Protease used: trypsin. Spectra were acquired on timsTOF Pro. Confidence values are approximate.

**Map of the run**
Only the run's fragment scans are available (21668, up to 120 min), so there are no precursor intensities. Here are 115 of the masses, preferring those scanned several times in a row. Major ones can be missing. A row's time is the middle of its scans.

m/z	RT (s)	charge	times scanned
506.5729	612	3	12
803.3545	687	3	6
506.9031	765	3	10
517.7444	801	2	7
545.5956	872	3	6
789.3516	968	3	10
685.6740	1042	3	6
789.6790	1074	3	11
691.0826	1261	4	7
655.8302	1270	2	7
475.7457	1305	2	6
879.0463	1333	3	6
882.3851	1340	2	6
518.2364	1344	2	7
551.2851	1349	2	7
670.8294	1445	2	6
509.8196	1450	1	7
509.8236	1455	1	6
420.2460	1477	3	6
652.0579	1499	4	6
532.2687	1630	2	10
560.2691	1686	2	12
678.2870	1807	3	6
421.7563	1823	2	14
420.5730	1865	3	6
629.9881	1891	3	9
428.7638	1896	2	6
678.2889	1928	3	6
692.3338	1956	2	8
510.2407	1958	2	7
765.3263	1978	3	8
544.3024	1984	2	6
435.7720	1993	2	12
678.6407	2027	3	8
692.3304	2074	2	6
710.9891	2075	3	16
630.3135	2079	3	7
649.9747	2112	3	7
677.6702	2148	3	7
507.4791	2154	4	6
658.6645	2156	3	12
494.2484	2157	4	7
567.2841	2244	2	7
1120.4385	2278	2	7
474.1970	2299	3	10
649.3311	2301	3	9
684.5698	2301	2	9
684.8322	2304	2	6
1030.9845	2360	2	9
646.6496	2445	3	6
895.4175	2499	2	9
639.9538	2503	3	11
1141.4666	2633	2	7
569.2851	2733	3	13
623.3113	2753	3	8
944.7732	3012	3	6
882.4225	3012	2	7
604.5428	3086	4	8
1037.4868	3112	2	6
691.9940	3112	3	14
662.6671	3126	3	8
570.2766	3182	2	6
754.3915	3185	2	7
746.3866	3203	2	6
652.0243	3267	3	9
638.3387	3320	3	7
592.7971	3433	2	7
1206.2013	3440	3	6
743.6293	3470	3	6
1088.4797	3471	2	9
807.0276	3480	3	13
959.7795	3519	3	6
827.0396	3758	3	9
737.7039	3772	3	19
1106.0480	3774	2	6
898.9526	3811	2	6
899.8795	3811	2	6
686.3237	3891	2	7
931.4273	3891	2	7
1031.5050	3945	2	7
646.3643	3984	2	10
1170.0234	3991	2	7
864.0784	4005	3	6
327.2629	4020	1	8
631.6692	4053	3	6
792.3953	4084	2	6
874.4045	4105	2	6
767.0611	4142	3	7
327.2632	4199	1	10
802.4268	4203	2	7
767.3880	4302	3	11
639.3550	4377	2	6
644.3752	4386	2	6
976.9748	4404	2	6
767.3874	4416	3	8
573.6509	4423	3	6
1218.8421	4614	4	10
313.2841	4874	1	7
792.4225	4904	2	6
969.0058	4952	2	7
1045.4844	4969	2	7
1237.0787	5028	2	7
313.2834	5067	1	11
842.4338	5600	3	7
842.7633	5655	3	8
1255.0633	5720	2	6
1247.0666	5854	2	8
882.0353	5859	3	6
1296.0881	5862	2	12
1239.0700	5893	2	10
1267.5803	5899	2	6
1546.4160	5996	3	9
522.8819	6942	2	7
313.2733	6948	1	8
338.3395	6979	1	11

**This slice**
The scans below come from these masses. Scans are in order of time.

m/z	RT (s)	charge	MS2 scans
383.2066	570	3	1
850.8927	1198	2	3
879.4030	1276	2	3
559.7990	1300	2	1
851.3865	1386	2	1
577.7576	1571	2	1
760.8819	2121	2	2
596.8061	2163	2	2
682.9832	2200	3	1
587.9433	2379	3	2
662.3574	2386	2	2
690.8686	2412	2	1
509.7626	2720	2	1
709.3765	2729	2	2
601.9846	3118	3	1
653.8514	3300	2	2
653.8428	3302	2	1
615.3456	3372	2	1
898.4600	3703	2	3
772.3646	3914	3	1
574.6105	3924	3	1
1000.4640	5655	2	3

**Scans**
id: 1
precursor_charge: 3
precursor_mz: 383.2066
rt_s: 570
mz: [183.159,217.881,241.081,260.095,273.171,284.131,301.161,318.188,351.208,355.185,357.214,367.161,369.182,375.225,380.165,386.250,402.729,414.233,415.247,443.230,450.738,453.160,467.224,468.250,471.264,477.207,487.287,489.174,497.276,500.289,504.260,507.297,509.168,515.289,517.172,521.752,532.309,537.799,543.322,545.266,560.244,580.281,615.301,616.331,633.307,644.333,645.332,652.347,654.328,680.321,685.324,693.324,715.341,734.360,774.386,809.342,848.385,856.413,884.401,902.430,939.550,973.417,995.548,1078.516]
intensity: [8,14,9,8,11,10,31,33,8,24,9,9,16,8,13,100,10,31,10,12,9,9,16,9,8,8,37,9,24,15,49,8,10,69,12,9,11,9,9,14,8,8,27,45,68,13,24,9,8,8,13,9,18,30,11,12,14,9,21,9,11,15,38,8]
Matched peaks:
- a3, 273.171
- b3-NH3, 284.131
- b3, 301.161
- y3-H2O, 357.214
- y3, 375.225
- b5-H2O, 497.276
- y4, 504.260
- b5, 515.289
- y5-H2O, 615.301
- y5, 633.307
- b6, 644.333
- y6, 734.360
- b8-H2O, 884.401
- b8, 902.430
Likeliest peptide: SRGITEEEVK
Probability correct: 90%

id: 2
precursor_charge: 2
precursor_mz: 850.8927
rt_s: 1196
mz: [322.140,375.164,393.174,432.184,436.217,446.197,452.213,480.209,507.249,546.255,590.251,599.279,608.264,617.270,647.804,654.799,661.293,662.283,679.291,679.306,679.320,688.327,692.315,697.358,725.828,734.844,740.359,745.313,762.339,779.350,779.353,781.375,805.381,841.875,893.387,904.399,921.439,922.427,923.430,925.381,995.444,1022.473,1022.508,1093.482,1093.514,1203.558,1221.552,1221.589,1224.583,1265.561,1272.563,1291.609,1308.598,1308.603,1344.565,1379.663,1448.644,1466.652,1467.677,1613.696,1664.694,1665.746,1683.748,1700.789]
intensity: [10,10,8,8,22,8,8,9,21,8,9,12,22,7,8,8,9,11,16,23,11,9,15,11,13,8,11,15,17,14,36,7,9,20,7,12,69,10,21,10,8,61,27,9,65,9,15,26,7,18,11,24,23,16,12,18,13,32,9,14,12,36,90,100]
Matched peaks:
- b3, 322.140
- b4-H2O, 375.164
- b4, 393.174
- y4, 436.217
- y10-H2O²⁺, 452.213
- b5, 480.209
- y5, 507.249
- b6-H2O, 590.251
- b6, 608.264
- y14²⁺, 654.799
- b7-H2O, 661.293
- b7-NH3, 662.283
- b7, 679.306
- y7, 692.315
- b8-H2O, 762.339
- y8, 779.353
- prec-H2O²⁺, 841.875
- b10-H2O, 904.399
- y10, 921.439
- b10, 922.427
- y11, 1022.473
- y12, 1093.514
- y13-H2O, 1203.558
- y13, 1221.589
- b14, 1265.561
- y14-NH3, 1291.609
- y14, 1308.603
- y15, 1379.663
- y16-H2O, 1448.644
- y16, 1466.652
Likeliest peptide: AYSASQATAASNAASSSR
Probability correct: 99%

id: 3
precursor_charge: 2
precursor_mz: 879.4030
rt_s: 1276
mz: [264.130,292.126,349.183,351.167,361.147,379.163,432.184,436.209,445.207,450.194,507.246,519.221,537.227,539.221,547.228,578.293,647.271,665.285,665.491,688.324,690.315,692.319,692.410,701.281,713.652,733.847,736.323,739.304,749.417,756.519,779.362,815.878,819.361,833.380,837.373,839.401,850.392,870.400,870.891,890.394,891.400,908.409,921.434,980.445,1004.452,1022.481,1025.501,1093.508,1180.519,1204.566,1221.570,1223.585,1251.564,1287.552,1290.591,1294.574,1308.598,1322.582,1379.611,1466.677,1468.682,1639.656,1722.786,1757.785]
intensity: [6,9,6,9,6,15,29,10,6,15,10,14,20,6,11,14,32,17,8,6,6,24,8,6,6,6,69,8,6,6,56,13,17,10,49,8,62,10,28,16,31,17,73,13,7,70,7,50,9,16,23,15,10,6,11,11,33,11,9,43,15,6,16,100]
Compared with scan 2, this peptide measures about 57.02 Da heavier. The peaks in common include that scan's y7, y8, y10, y11, y12, y13, y14 and y16. Shifted by that mass: that scan's b3 to 379.163, b4 to 450.194, b5 to 537.227, b6 to 665.285, b7 to 736.323.
Matched peaks:
- a2, 264.130
- b2, 292.126
- y3, 349.183
- a3, 351.167
- b3-H2O, 361.147
- b3, 379.163
- b4-H2O, 432.184
- y4, 436.209
- b4, 450.194
- y5, 507.246
- b5-H2O, 519.221
- b5, 537.227
- y6, 578.293
- b6-H2O, 647.271
- b6, 665.285
- y7, 692.319
- y16²⁺, 733.847
- b7, 736.323
- y8, 779.362
- b8-H2O, 819.361
- y9-NH3, 833.380
- b8, 837.373
- y9, 850.392
- prec-H2O²⁺, 870.400
- prec-NH3²⁺, 870.891
- b9-H2O, 890.394
- b9-NH3, 891.400
- b9, 908.409
- y10, 921.434
- y11, 1022.481
- y12, 1093.508
- b12, 1180.519
- y13-NH3, 1204.566
- y13, 1221.570
- b13, 1251.564
- y14-H2O, 1290.591
- y14, 1308.598
- b14, 1322.582
- y16, 1466.677
- prec, 1757.785
Likeliest peptide: (+57.02)-AYSASQATAASNAASSSR
Probability correct: 70%

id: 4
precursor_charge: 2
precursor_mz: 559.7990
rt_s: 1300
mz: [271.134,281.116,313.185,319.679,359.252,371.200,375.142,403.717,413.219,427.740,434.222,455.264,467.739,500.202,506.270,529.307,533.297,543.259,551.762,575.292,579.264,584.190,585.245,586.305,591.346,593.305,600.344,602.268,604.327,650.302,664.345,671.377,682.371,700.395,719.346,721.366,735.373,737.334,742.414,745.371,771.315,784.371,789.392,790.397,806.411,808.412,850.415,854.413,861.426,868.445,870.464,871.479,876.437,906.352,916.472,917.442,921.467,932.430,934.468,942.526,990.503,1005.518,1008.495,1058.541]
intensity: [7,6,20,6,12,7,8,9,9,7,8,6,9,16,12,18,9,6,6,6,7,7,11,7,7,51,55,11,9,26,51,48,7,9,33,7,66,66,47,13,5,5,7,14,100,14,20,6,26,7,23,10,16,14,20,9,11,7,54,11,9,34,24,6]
Matched peaks:
- b3, 313.185
- y8²⁺, 403.717
- b5, 455.264
- y9²⁺, 467.739
- y4, 506.270
- y5-CH4SO, 529.307
- y5-H2O, 575.292
- y5, 593.305
- y6-CH4SO, 600.344
- y6, 664.345
- y7-CH4SO, 671.377
- y7, 735.373
- y8-CH4SO, 742.414
- y8-NH3, 789.392
- y8, 806.411
- y9-H2O, 916.472
- y9-NH3, 917.442
- y9, 934.468
- y10, 1005.518
Likeliest peptide: IAQAAASM(+15.99)LAR
Probability correct: 99%

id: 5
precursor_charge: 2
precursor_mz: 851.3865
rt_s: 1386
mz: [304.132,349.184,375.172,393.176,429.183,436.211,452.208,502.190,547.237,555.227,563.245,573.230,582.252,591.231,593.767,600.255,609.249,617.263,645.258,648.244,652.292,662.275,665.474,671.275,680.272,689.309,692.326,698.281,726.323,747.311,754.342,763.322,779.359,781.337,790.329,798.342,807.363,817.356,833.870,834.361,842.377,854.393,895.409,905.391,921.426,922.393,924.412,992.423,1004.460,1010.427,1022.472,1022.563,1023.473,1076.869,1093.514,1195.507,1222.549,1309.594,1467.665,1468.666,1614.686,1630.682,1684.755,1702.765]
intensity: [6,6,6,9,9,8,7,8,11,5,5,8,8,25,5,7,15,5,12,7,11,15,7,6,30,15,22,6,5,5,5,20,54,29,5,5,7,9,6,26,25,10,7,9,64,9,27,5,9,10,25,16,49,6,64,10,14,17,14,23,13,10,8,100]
Relative to scan 2, the neutral mass is about 0.99 Da heavier. Recurring here: scan 2's b4, y4, y7, y8, y10, y11 and y12. Moved by the same mass: that scan's b6 to 609.249, y14 to 1309.594, y16 to 1467.665.
Matched peaks:
- b3-H2O, 304.132
- y3, 349.184
- b4-H2O, 375.172
- b4, 393.176
- y4, 436.211
- y10-H2O²⁺, 452.208
- b6-H2O, 591.231
- b6, 609.249
- a7, 652.292
- b7-H2O, 662.275
- b7, 680.272
- y7, 692.326
- b8-H2O, 763.322
- y8, 779.359
- b8, 781.337
- y17-NH3²⁺, 807.363
- b9-H2O, 834.361
- prec-H2O²⁺, 842.377
- b10-H2O, 905.391
- y10, 921.426
- b11-H2O, 992.423
- y11-H2O, 1004.460
- b11, 1010.427
- y11, 1022.472
- y12, 1093.514
- b13, 1195.507
- y13, 1222.549
- y14, 1309.594
- y16, 1467.665
- y16 isotope, 1468.666
Likeliest peptide: AYSASQ(+0.98)ATAASNAASSSR
Probability correct: 99%

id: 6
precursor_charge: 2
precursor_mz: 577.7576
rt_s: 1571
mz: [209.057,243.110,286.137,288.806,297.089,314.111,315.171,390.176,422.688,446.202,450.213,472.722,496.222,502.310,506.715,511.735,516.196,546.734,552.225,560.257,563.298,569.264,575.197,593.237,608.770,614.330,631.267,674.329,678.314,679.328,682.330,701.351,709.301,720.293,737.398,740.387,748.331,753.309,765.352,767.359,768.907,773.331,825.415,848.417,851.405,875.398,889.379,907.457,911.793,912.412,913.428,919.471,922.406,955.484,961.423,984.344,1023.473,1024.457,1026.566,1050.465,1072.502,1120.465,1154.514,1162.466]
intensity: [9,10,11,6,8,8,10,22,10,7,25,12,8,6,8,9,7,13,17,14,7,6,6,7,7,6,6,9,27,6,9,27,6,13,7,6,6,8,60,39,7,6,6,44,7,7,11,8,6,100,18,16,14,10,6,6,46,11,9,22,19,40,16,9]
Matched peaks:
- b2, 243.110
- b3, 390.176
- y3, 450.213
- y8-H2O²⁺, 511.735
- y4, 563.298
- prec-NH3²⁺, 569.264
- y5, 678.314
- y6-CH4SO, 701.351
- y6-NH3, 748.331
- y6, 765.352
- y7, 912.412
- y8-NH3, 1023.473
Likeliest peptide: NQFSDLM(+15.99)QR
Probability correct: 98%

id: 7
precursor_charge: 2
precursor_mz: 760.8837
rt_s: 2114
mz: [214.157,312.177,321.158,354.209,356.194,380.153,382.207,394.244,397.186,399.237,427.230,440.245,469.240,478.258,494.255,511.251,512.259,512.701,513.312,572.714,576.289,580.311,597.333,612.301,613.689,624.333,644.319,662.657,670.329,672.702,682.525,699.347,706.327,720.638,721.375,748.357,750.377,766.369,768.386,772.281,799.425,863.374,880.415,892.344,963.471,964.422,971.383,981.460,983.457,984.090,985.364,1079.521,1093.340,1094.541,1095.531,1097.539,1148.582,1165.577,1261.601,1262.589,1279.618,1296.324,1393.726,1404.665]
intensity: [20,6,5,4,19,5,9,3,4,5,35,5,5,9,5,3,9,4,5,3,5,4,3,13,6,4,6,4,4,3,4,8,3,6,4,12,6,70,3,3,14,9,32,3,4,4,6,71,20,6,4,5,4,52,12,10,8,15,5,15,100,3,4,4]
Matched peaks:
- a2, 214.157
- b3, 356.194
- a4, 399.237
- b4, 427.230
- y4, 511.251
- y5, 612.301
- b6-NH3, 624.333
- y7-H2O, 748.357
- y7, 766.369
- y8-NH3, 863.374
- y8, 880.415
- y9-H2O, 963.471
- y9-NH3, 964.422
- y9, 981.460
- y10, 1094.541
- y11, 1165.577
- y12-H2O, 1261.601
- y12-NH3, 1262.589
- y12, 1279.618
Likeliest peptide: (+57.02)-ALNAITNPGTNSYK
Probability correct: 70%

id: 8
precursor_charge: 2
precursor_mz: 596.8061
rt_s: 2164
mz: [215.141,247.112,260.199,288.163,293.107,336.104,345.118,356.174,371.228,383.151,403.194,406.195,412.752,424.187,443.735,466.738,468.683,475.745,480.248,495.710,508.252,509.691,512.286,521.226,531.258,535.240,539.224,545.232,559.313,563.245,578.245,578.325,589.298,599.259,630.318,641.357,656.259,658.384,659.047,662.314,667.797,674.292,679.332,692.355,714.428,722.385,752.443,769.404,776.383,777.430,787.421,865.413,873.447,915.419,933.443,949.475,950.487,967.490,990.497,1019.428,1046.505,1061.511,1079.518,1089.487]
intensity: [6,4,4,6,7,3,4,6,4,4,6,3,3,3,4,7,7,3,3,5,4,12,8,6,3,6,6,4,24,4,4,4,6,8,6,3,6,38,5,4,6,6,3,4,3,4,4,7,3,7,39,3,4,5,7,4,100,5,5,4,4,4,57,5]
Matched peaks:
- a2, 215.141
- y2, 260.199
- y3-NH3, 371.228
- b3, 406.195
- y8-H2O²⁺, 466.738
- y8²⁺, 475.745
- y9-H2O²⁺, 531.258
- b4, 535.240
- y5, 559.313
- y6-NH3, 641.357
- y6, 658.384
- y7-H2O, 769.404
- y7, 787.421
- b8-H2O, 915.419
- b8, 933.443
- y8, 950.487
- b9, 1046.505
- y9-H2O, 1061.511
- y9, 1079.518
Likeliest peptide: IEYEVGNQLK
Probability correct: 99%

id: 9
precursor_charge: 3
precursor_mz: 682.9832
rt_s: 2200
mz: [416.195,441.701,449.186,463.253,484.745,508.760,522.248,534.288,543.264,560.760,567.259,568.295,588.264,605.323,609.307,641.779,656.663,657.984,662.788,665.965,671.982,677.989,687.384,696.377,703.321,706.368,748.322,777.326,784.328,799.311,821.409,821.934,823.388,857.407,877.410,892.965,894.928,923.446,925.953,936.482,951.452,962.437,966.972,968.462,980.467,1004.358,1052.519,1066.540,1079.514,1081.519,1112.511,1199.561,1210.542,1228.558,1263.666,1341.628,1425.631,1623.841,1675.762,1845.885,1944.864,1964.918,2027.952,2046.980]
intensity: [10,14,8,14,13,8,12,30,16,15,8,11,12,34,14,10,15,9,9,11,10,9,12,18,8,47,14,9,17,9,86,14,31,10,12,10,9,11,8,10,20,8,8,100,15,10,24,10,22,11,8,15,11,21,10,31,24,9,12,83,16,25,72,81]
Matched peaks:
- y4, 463.253
- y9²⁺, 484.745
- y5, 534.288
- y6, 605.323
- b12-NH3²⁺, 662.788
- y13-H2O²⁺, 687.384
- y13²⁺, 696.377
- y7, 706.368
- b7, 784.328
- y8, 821.409
- y16²⁺, 894.928
- y17²⁺, 923.446
- y9-NH3, 951.452
- b9-H2O, 962.437
- y18²⁺, 966.972
- y9, 968.462
- b9, 980.467
- b10, 1079.514
- y12, 1263.666
- b12, 1341.628
- b13-NH3, 1425.631
- y15-H2O, 1623.841
- y17, 1845.885
- prec, 2046.980
Likeliest peptide: NSGM(+15.99)SYKPVVFDTAAQTSK
Probability correct: 90%

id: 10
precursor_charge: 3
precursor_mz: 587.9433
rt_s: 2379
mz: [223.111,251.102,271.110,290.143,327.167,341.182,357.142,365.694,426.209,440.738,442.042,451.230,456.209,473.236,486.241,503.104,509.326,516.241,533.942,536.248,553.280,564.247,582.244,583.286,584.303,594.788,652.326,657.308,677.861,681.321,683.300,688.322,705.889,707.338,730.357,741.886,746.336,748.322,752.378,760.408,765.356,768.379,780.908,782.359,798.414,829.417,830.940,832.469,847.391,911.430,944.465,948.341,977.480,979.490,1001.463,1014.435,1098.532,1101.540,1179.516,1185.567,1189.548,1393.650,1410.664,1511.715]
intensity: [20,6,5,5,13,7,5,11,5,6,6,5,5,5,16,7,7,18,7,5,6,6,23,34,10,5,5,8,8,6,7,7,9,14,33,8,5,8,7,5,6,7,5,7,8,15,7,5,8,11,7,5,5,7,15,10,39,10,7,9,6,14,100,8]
Matched peaks:
- a2, 223.111
- b2, 251.102
- y4, 486.241
- internal PGDVF, 516.241
- y5, 583.286
- y13²⁺, 657.308
- y6, 730.357
- y7, 829.417
- y8, 944.465
- y9, 1001.463
- b11-H2O, 1014.435
- y10, 1098.532
- b12, 1179.516
- y11, 1185.567
- y14-NH3, 1393.650
- y14, 1410.664
- y15, 1511.715
Likeliest peptide: SYTPGASPGDVFPSSHR
Probability correct: 99%

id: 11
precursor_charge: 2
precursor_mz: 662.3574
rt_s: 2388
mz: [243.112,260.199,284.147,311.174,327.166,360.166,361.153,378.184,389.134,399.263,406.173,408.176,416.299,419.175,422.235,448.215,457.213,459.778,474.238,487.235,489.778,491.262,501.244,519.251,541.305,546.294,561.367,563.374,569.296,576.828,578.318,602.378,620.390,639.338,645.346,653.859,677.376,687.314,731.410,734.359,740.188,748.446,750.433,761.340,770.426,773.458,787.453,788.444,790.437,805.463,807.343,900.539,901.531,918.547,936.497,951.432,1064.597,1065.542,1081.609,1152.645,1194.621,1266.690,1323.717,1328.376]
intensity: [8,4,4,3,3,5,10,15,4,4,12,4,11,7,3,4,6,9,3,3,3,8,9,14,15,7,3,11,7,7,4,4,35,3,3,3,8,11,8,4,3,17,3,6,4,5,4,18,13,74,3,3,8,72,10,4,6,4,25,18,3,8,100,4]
Matched peaks:
- b3, 243.112
- y2, 260.199
- b4, 406.173
- y3, 416.299
- y8²⁺, 459.778
- a5, 491.262
- b5-H2O, 501.244
- b5, 519.251
- y9²⁺, 541.305
- y4, 563.374
- y10²⁺, 576.828
- y5, 620.390
- prec-NH3²⁺, 653.859
- b7-NH3, 687.314
- y6-NH3, 731.410
- y6, 748.446
- y7-NH3, 788.444
- y7, 805.463
- y8-NH3, 901.531
- y8, 918.547
- y9-NH3, 1064.597
- y9, 1081.609
- y10, 1152.645
- y11, 1266.690
- prec, 1323.717
Likeliest peptide: GNAYLGQGFRIK
Probability correct: 99%

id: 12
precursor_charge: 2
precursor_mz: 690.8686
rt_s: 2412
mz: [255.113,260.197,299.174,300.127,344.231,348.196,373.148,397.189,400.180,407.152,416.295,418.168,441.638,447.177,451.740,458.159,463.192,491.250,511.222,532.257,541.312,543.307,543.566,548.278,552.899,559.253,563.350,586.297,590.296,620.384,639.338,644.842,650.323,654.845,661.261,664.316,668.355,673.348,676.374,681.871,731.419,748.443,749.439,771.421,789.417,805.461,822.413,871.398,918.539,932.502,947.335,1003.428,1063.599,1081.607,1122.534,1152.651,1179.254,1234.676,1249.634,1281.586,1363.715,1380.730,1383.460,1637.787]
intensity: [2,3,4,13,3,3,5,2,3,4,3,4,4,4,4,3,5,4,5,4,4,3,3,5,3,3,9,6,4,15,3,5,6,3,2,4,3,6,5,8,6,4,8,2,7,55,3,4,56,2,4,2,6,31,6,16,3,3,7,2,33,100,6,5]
Relative to scan 11, the neutral mass is about 57.02 Da heavier. Recurring here: that scan's y3, y5, y6, y7, y8, y9, y9²⁺ and y10. Shifted by that mass: that scan's b3 to 300.127, b4 to 463.192.
Matched peaks:
- y2, 260.197
- b3, 300.127
- y3, 416.295
- b4, 463.192
- y9²⁺, 541.312
- b5-NH3, 559.253
- y5, 620.384
- prec-H2O²⁺, 681.871
- y6-NH3, 731.419
- y6, 748.443
- y7, 805.461
- y8, 918.539
- y9, 1081.607
- y10, 1152.651
- prec, 1380.730
Likeliest peptide: (+57.02)-GNAYLGQGFRIK
Probability correct: 70%

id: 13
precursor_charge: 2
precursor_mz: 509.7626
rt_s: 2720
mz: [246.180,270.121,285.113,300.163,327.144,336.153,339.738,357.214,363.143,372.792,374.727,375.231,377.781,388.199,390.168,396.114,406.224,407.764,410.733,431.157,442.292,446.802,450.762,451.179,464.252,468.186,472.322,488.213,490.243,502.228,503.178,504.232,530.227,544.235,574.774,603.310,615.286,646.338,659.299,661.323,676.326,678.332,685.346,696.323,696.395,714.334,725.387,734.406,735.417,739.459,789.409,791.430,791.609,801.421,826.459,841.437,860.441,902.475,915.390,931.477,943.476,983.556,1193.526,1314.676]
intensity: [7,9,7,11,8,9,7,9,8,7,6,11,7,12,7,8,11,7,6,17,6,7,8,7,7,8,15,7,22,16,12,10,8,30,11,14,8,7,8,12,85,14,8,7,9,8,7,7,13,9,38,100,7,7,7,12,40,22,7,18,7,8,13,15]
Matched peaks:
- y2, 246.180
- y3-H2O, 357.214
- y3, 375.231
- y4, 490.243
- internal LWDE, 544.235
- y5-NH3, 659.299
- y5, 676.326
- y6, 789.409
- y7, 860.441
- y8, 931.477
Likeliest peptide: SAALWDEVK
Probability correct: 99%

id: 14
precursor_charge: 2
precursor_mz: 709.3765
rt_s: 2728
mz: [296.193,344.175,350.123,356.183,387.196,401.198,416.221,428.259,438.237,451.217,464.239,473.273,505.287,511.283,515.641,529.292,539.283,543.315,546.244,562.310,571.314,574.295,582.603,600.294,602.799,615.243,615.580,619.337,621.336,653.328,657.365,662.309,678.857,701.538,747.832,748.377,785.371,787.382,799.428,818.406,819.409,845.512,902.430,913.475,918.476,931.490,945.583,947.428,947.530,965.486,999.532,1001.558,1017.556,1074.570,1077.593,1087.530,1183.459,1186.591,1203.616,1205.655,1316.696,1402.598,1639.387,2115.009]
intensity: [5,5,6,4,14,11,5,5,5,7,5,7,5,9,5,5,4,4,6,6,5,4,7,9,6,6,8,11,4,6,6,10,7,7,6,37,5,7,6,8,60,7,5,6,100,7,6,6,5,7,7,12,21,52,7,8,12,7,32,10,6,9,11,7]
Matched peaks:
- b3, 344.175
- b4, 401.198
- y5, 505.287
- y6, 562.310
- y7, 619.337
- y8, 748.377
- b8, 799.428
- y9, 819.409
- b10, 913.475
- y10, 918.476
- y11-H2O, 999.532
- y11, 1017.556
- y12, 1074.570
- y13-NH3, 1186.591
- y13, 1203.616
- y14, 1316.696
Likeliest peptide: TLEGVVAEGGSGLTK
Probability correct: 99%

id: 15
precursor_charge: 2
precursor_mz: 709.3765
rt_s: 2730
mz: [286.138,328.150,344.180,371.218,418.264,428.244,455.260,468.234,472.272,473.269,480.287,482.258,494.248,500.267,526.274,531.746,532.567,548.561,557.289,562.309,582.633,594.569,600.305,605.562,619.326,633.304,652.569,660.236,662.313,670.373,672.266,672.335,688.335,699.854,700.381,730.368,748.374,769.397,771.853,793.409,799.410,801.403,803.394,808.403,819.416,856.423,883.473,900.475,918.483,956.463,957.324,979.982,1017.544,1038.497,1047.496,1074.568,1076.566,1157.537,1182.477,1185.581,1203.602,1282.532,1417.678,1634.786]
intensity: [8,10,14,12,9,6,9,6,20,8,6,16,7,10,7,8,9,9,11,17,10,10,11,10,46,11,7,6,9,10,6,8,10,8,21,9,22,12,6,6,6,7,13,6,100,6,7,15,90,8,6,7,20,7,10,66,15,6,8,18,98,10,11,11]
The same precursor as scan 14 and at about the same time. Shared peaks include scan 14's y6, y7, y8, y9, y10, y11, y12 and y13.
Matched peaks:
- internal EGV, 286.138
- b3, 344.180
- y4, 418.264
- a5, 472.272
- b5-H2O, 482.258
- b5, 500.267
- y6, 562.309
- y7, 619.326
- b7, 670.373
- prec-H2O²⁺, 700.381
- y8-H2O, 730.368
- y8, 748.374
- b8, 799.410
- y9-H2O, 801.403
- y9, 819.416
- b9, 856.423
- y10-H2O, 900.475
- y10, 918.483
- y11, 1017.544
- y12, 1074.568
- y13-H2O, 1185.581
- y13, 1203.602
Likeliest peptide: TLEGVVAEGGSGLTK
Probability correct: 99%

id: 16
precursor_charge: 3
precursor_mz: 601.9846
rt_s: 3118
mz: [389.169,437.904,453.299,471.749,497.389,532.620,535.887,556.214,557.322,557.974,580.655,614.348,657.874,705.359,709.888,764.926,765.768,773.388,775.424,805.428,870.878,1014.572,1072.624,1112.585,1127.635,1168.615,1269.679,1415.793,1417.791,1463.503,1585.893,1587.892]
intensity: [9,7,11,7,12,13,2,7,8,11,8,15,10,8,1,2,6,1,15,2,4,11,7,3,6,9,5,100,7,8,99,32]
Matched peaks:
- prec-CH4SO³⁺, 580.655
- y11²⁺, 614.348
- y12²⁺, 657.874
- y14²⁺, 764.926
- y9, 1014.572
- y13, 1415.793
- y15, 1585.893
Likeliest peptide: AM(+15.99)GITSGRLQELGLVDK
Probability correct: 90%

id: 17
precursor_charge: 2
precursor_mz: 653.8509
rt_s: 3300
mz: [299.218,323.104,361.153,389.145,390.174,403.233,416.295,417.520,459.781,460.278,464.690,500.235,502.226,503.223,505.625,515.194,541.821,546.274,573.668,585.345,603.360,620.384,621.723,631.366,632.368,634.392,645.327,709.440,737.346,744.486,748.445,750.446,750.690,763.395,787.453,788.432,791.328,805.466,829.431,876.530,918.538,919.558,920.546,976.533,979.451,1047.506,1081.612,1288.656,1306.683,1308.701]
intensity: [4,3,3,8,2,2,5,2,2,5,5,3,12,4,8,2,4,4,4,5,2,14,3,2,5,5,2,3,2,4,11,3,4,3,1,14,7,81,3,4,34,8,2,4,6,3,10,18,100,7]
Against scan 11, the neutral mass is about 17.01 Da lighter. Shared peaks include scan 11's y3, y5, y6, y7, y8, y8²⁺ and y9. Moved by the same mass: that scan's b5 to 502.226.
Matched peaks:
- b4, 389.145
- internal GQGF, 390.174
- y7²⁺, 403.233
- y3, 416.295
- y8²⁺, 459.781
- b5, 502.226
- y5-NH3, 603.360
- y5, 620.384
- prec-NH3²⁺, 645.327
- y6, 748.445
- y7-NH3, 788.432
- y7, 805.466
- y8, 918.538
- b10, 1047.506
- y9, 1081.612
- prec, 1306.683
Likeliest peptide: GN(-17.03)AYLGQGFRIK
Probability correct: 70%

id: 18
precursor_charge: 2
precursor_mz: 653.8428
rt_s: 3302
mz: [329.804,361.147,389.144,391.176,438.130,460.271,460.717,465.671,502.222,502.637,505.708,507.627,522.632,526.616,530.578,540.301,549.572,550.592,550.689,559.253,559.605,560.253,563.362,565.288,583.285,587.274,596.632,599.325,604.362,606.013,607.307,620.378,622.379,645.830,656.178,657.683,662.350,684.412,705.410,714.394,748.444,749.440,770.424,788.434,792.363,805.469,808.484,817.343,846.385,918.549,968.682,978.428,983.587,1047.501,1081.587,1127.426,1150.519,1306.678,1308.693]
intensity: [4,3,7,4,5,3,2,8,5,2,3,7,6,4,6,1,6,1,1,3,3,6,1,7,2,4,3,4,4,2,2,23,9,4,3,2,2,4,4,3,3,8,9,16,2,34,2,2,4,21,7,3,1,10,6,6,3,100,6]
Relative to scan 11, this peptide measures about 17.03 Da lighter. Shared peaks include that scan's y4, y5, y6, y7 and y8. Shifted by that mass: scan 11's b4 to 389.144, b5 to 502.222.
Matched peaks:
- a4, 361.147
- b4, 389.144
- b5, 502.222
- b6, 559.253
- y4, 563.362
- y5, 620.378
- y6, 748.444
- y7-NH3, 788.434
- y7, 805.469
- y8, 918.549
- b10, 1047.501
- prec, 1306.678
Likeliest peptide: GN(-17.03)AYLGQGFRIK
Probability correct: 70%

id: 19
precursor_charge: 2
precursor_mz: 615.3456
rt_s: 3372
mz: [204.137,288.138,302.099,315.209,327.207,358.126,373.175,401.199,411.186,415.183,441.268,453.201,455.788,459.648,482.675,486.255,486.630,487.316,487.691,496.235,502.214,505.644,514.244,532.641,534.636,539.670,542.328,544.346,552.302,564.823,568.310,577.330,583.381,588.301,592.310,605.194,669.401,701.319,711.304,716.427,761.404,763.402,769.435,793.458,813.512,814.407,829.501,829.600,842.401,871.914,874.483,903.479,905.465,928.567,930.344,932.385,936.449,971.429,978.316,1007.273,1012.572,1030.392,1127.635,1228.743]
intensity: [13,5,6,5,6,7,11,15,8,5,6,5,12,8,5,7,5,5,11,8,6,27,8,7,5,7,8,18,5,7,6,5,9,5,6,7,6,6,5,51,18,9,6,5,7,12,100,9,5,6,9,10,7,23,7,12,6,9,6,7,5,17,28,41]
Matched peaks:
- y2, 204.137
- b3, 302.099
- y10-H2O²⁺, 455.788
- a5, 486.255
- y5, 487.316
- b5-H2O, 496.235
- b5, 514.244
- y6, 544.346
- y8, 716.427
- y9, 829.501
- y10, 928.567
Likeliest peptide: GDEVLTAGGILGK
Probability correct: 90%

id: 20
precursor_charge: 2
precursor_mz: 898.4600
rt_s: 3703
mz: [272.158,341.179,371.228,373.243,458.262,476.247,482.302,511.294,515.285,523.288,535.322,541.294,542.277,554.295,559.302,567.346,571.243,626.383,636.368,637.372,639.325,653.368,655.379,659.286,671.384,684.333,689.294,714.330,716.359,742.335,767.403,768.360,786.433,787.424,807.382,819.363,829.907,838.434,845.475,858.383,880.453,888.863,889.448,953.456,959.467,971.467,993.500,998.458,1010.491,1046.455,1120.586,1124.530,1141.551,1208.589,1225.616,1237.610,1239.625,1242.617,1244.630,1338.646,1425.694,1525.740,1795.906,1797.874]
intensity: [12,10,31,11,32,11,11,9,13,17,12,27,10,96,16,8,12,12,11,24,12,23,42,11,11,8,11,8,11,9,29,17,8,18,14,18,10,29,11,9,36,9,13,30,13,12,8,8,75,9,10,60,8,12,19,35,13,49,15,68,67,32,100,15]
Matched peaks:
- b3, 272.158
- b4, 371.228
- b5, 458.262
- b6-H2O, 541.294
- y4, 554.295
- b6, 559.302
- y5, 653.368
- y6, 767.403
- b8, 786.433
- y7, 838.434
- prec-H2O²⁺, 889.448
- y8, 953.456
- y9, 1010.491
- y10, 1124.530
- b13-NH3, 1225.616
- y11, 1237.610
- b13, 1242.617
- y12, 1338.646
- y13, 1425.694
- prec, 1795.906
Likeliest peptide: TAVVSTINGDANVPFYK
Probability correct: 99%

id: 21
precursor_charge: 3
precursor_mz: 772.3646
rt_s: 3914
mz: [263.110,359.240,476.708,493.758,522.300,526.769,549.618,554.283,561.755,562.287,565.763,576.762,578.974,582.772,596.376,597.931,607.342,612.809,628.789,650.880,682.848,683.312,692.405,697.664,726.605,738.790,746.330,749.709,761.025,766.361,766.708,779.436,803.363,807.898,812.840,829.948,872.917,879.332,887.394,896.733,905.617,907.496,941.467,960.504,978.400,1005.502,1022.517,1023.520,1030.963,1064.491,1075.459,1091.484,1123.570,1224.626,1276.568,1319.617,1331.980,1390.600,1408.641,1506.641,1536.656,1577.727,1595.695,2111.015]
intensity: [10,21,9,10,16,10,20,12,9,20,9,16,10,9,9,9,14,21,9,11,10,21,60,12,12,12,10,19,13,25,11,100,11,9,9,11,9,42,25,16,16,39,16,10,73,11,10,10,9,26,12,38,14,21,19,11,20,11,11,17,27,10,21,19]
Matched peaks:
- y3, 359.240
- y4, 522.300
- y10²⁺, 562.287
- y11²⁺, 612.809
- y6, 692.405
- prec-H2O³⁺, 766.361
- y7, 779.436
- b8, 879.332
- y8, 907.496
- b9, 978.400
- y9-NH3, 1005.502
- y9, 1022.517
- y9 isotope, 1023.520
- b10, 1091.484
- y10, 1123.570
- y11, 1224.626
- b12-NH3, 1276.568
- b13-H2O, 1390.600
- b14, 1536.656
- y19, 2111.015
Likeliest peptide: GFDAGRC(+57.02)DVLTTDQSGLYALR
Probability correct: 99%

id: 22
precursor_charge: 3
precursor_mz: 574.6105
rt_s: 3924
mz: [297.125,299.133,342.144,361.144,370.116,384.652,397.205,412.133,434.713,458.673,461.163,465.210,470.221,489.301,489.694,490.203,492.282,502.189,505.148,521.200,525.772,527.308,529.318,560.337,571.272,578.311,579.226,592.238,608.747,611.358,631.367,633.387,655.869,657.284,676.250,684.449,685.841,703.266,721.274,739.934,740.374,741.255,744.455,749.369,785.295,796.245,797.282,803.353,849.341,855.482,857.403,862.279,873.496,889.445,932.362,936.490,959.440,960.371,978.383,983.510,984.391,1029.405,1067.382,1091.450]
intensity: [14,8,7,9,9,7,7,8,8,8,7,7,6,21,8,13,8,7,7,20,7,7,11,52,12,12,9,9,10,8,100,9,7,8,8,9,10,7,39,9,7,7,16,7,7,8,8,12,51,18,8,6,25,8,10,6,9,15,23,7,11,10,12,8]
Matched peaks:
- y5, 489.301
- y10-H2O²⁺, 492.282
- b4, 521.200
- y6, 560.337
- b5, 592.238
- y7, 631.367
- b6-CH4SO, 657.284
- b6-H2O, 703.266
- b6, 721.274
- y8, 744.455
- b7, 849.341
- y9-H2O, 855.482
- y9, 873.496
- b8-H2O, 960.371
- b8, 978.383
- b9, 1091.450
Likeliest peptide: (+57.02)-M(+15.99)TNTAEQEIAALASAK
Probability correct: 65%

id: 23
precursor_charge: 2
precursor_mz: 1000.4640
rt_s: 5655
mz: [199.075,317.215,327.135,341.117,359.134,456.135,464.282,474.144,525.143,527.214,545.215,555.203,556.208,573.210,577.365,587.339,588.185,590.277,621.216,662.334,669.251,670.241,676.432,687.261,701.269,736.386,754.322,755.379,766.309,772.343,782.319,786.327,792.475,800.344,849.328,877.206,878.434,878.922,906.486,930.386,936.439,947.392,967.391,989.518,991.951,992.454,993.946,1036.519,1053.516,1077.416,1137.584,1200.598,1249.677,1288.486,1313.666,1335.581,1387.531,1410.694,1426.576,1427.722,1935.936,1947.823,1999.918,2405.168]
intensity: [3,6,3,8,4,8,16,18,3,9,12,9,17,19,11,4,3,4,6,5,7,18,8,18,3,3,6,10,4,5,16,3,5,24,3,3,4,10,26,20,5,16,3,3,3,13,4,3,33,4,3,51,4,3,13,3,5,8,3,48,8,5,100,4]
Matched peaks:
- y3, 317.215
- b4-H2O, 456.135
- y4, 464.282
- b4, 474.144
- a5, 545.215
- b5-H2O, 555.203
- b5, 573.210
- y5, 577.365
- b6-H2O, 669.251
- y6, 676.432
- b6, 687.261
- y13-NH3²⁺, 755.379
- a7, 772.343
- b7-H2O, 782.319
- b7, 800.344
- y15²⁺, 878.434
- y8, 906.486
- b8-NH3, 930.386
- b8, 947.392
- y9-CH4SO, 989.518
- prec-NH3²⁺, 991.951
- y9, 1053.516
- b9-NH3, 1077.416
- y10, 1200.598
- y11-CH4SO, 1249.677
- y11, 1313.666
- y12-NH3, 1410.694
- y12, 1427.722
- prec, 1999.918
Likeliest peptide: EDNDVNLFM(+15.99)DDVIFGLK
Probability correct: 99%

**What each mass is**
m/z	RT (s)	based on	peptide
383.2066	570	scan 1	SRGITEEEVK
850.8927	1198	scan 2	AYSASQATAASNAASSSR
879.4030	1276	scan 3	(+57.02)-AYSASQATAASNAASSSR (uncertain)
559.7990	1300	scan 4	IAQAAASM(+15.99)LAR
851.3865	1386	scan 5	AYSASQ(+0.98)ATAASNAASSSR
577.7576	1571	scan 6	NQFSDLM(+15.99)QR
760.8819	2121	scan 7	(+57.02)-ALNAITNPGTNSYK (uncertain)
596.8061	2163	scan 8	IEYEVGNQLK
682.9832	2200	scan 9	NSGM(+15.99)SYKPVVFDTAAQTSK
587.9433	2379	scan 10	SYTPGASPGDVFPSSHR
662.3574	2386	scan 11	GNAYLGQGFRIK
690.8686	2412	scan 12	(+57.02)-GNAYLGQGFRIK (uncertain)
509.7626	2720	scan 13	SAALWDEVK
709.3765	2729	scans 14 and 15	TLEGVVAEGGSGLTK
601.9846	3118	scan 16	AM(+15.99)GITSGRLQELGLVDK
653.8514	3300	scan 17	GN(-17.03)AYLGQGFRIK (uncertain)
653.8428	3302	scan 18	GN(-17.03)AYLGQGFRIK (uncertain)
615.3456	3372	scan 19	GDEVLTAGGILGK
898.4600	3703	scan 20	TAVVSTINGDANVPFYK
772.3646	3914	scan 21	GFDAGRC(+57.02)DVLTTDQSGLYALR
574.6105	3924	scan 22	(+57.02)-M(+15.99)TNTAEQEIAALASAK (uncertain)
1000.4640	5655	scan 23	EDNDVNLFM(+15.99)DDVIFGLK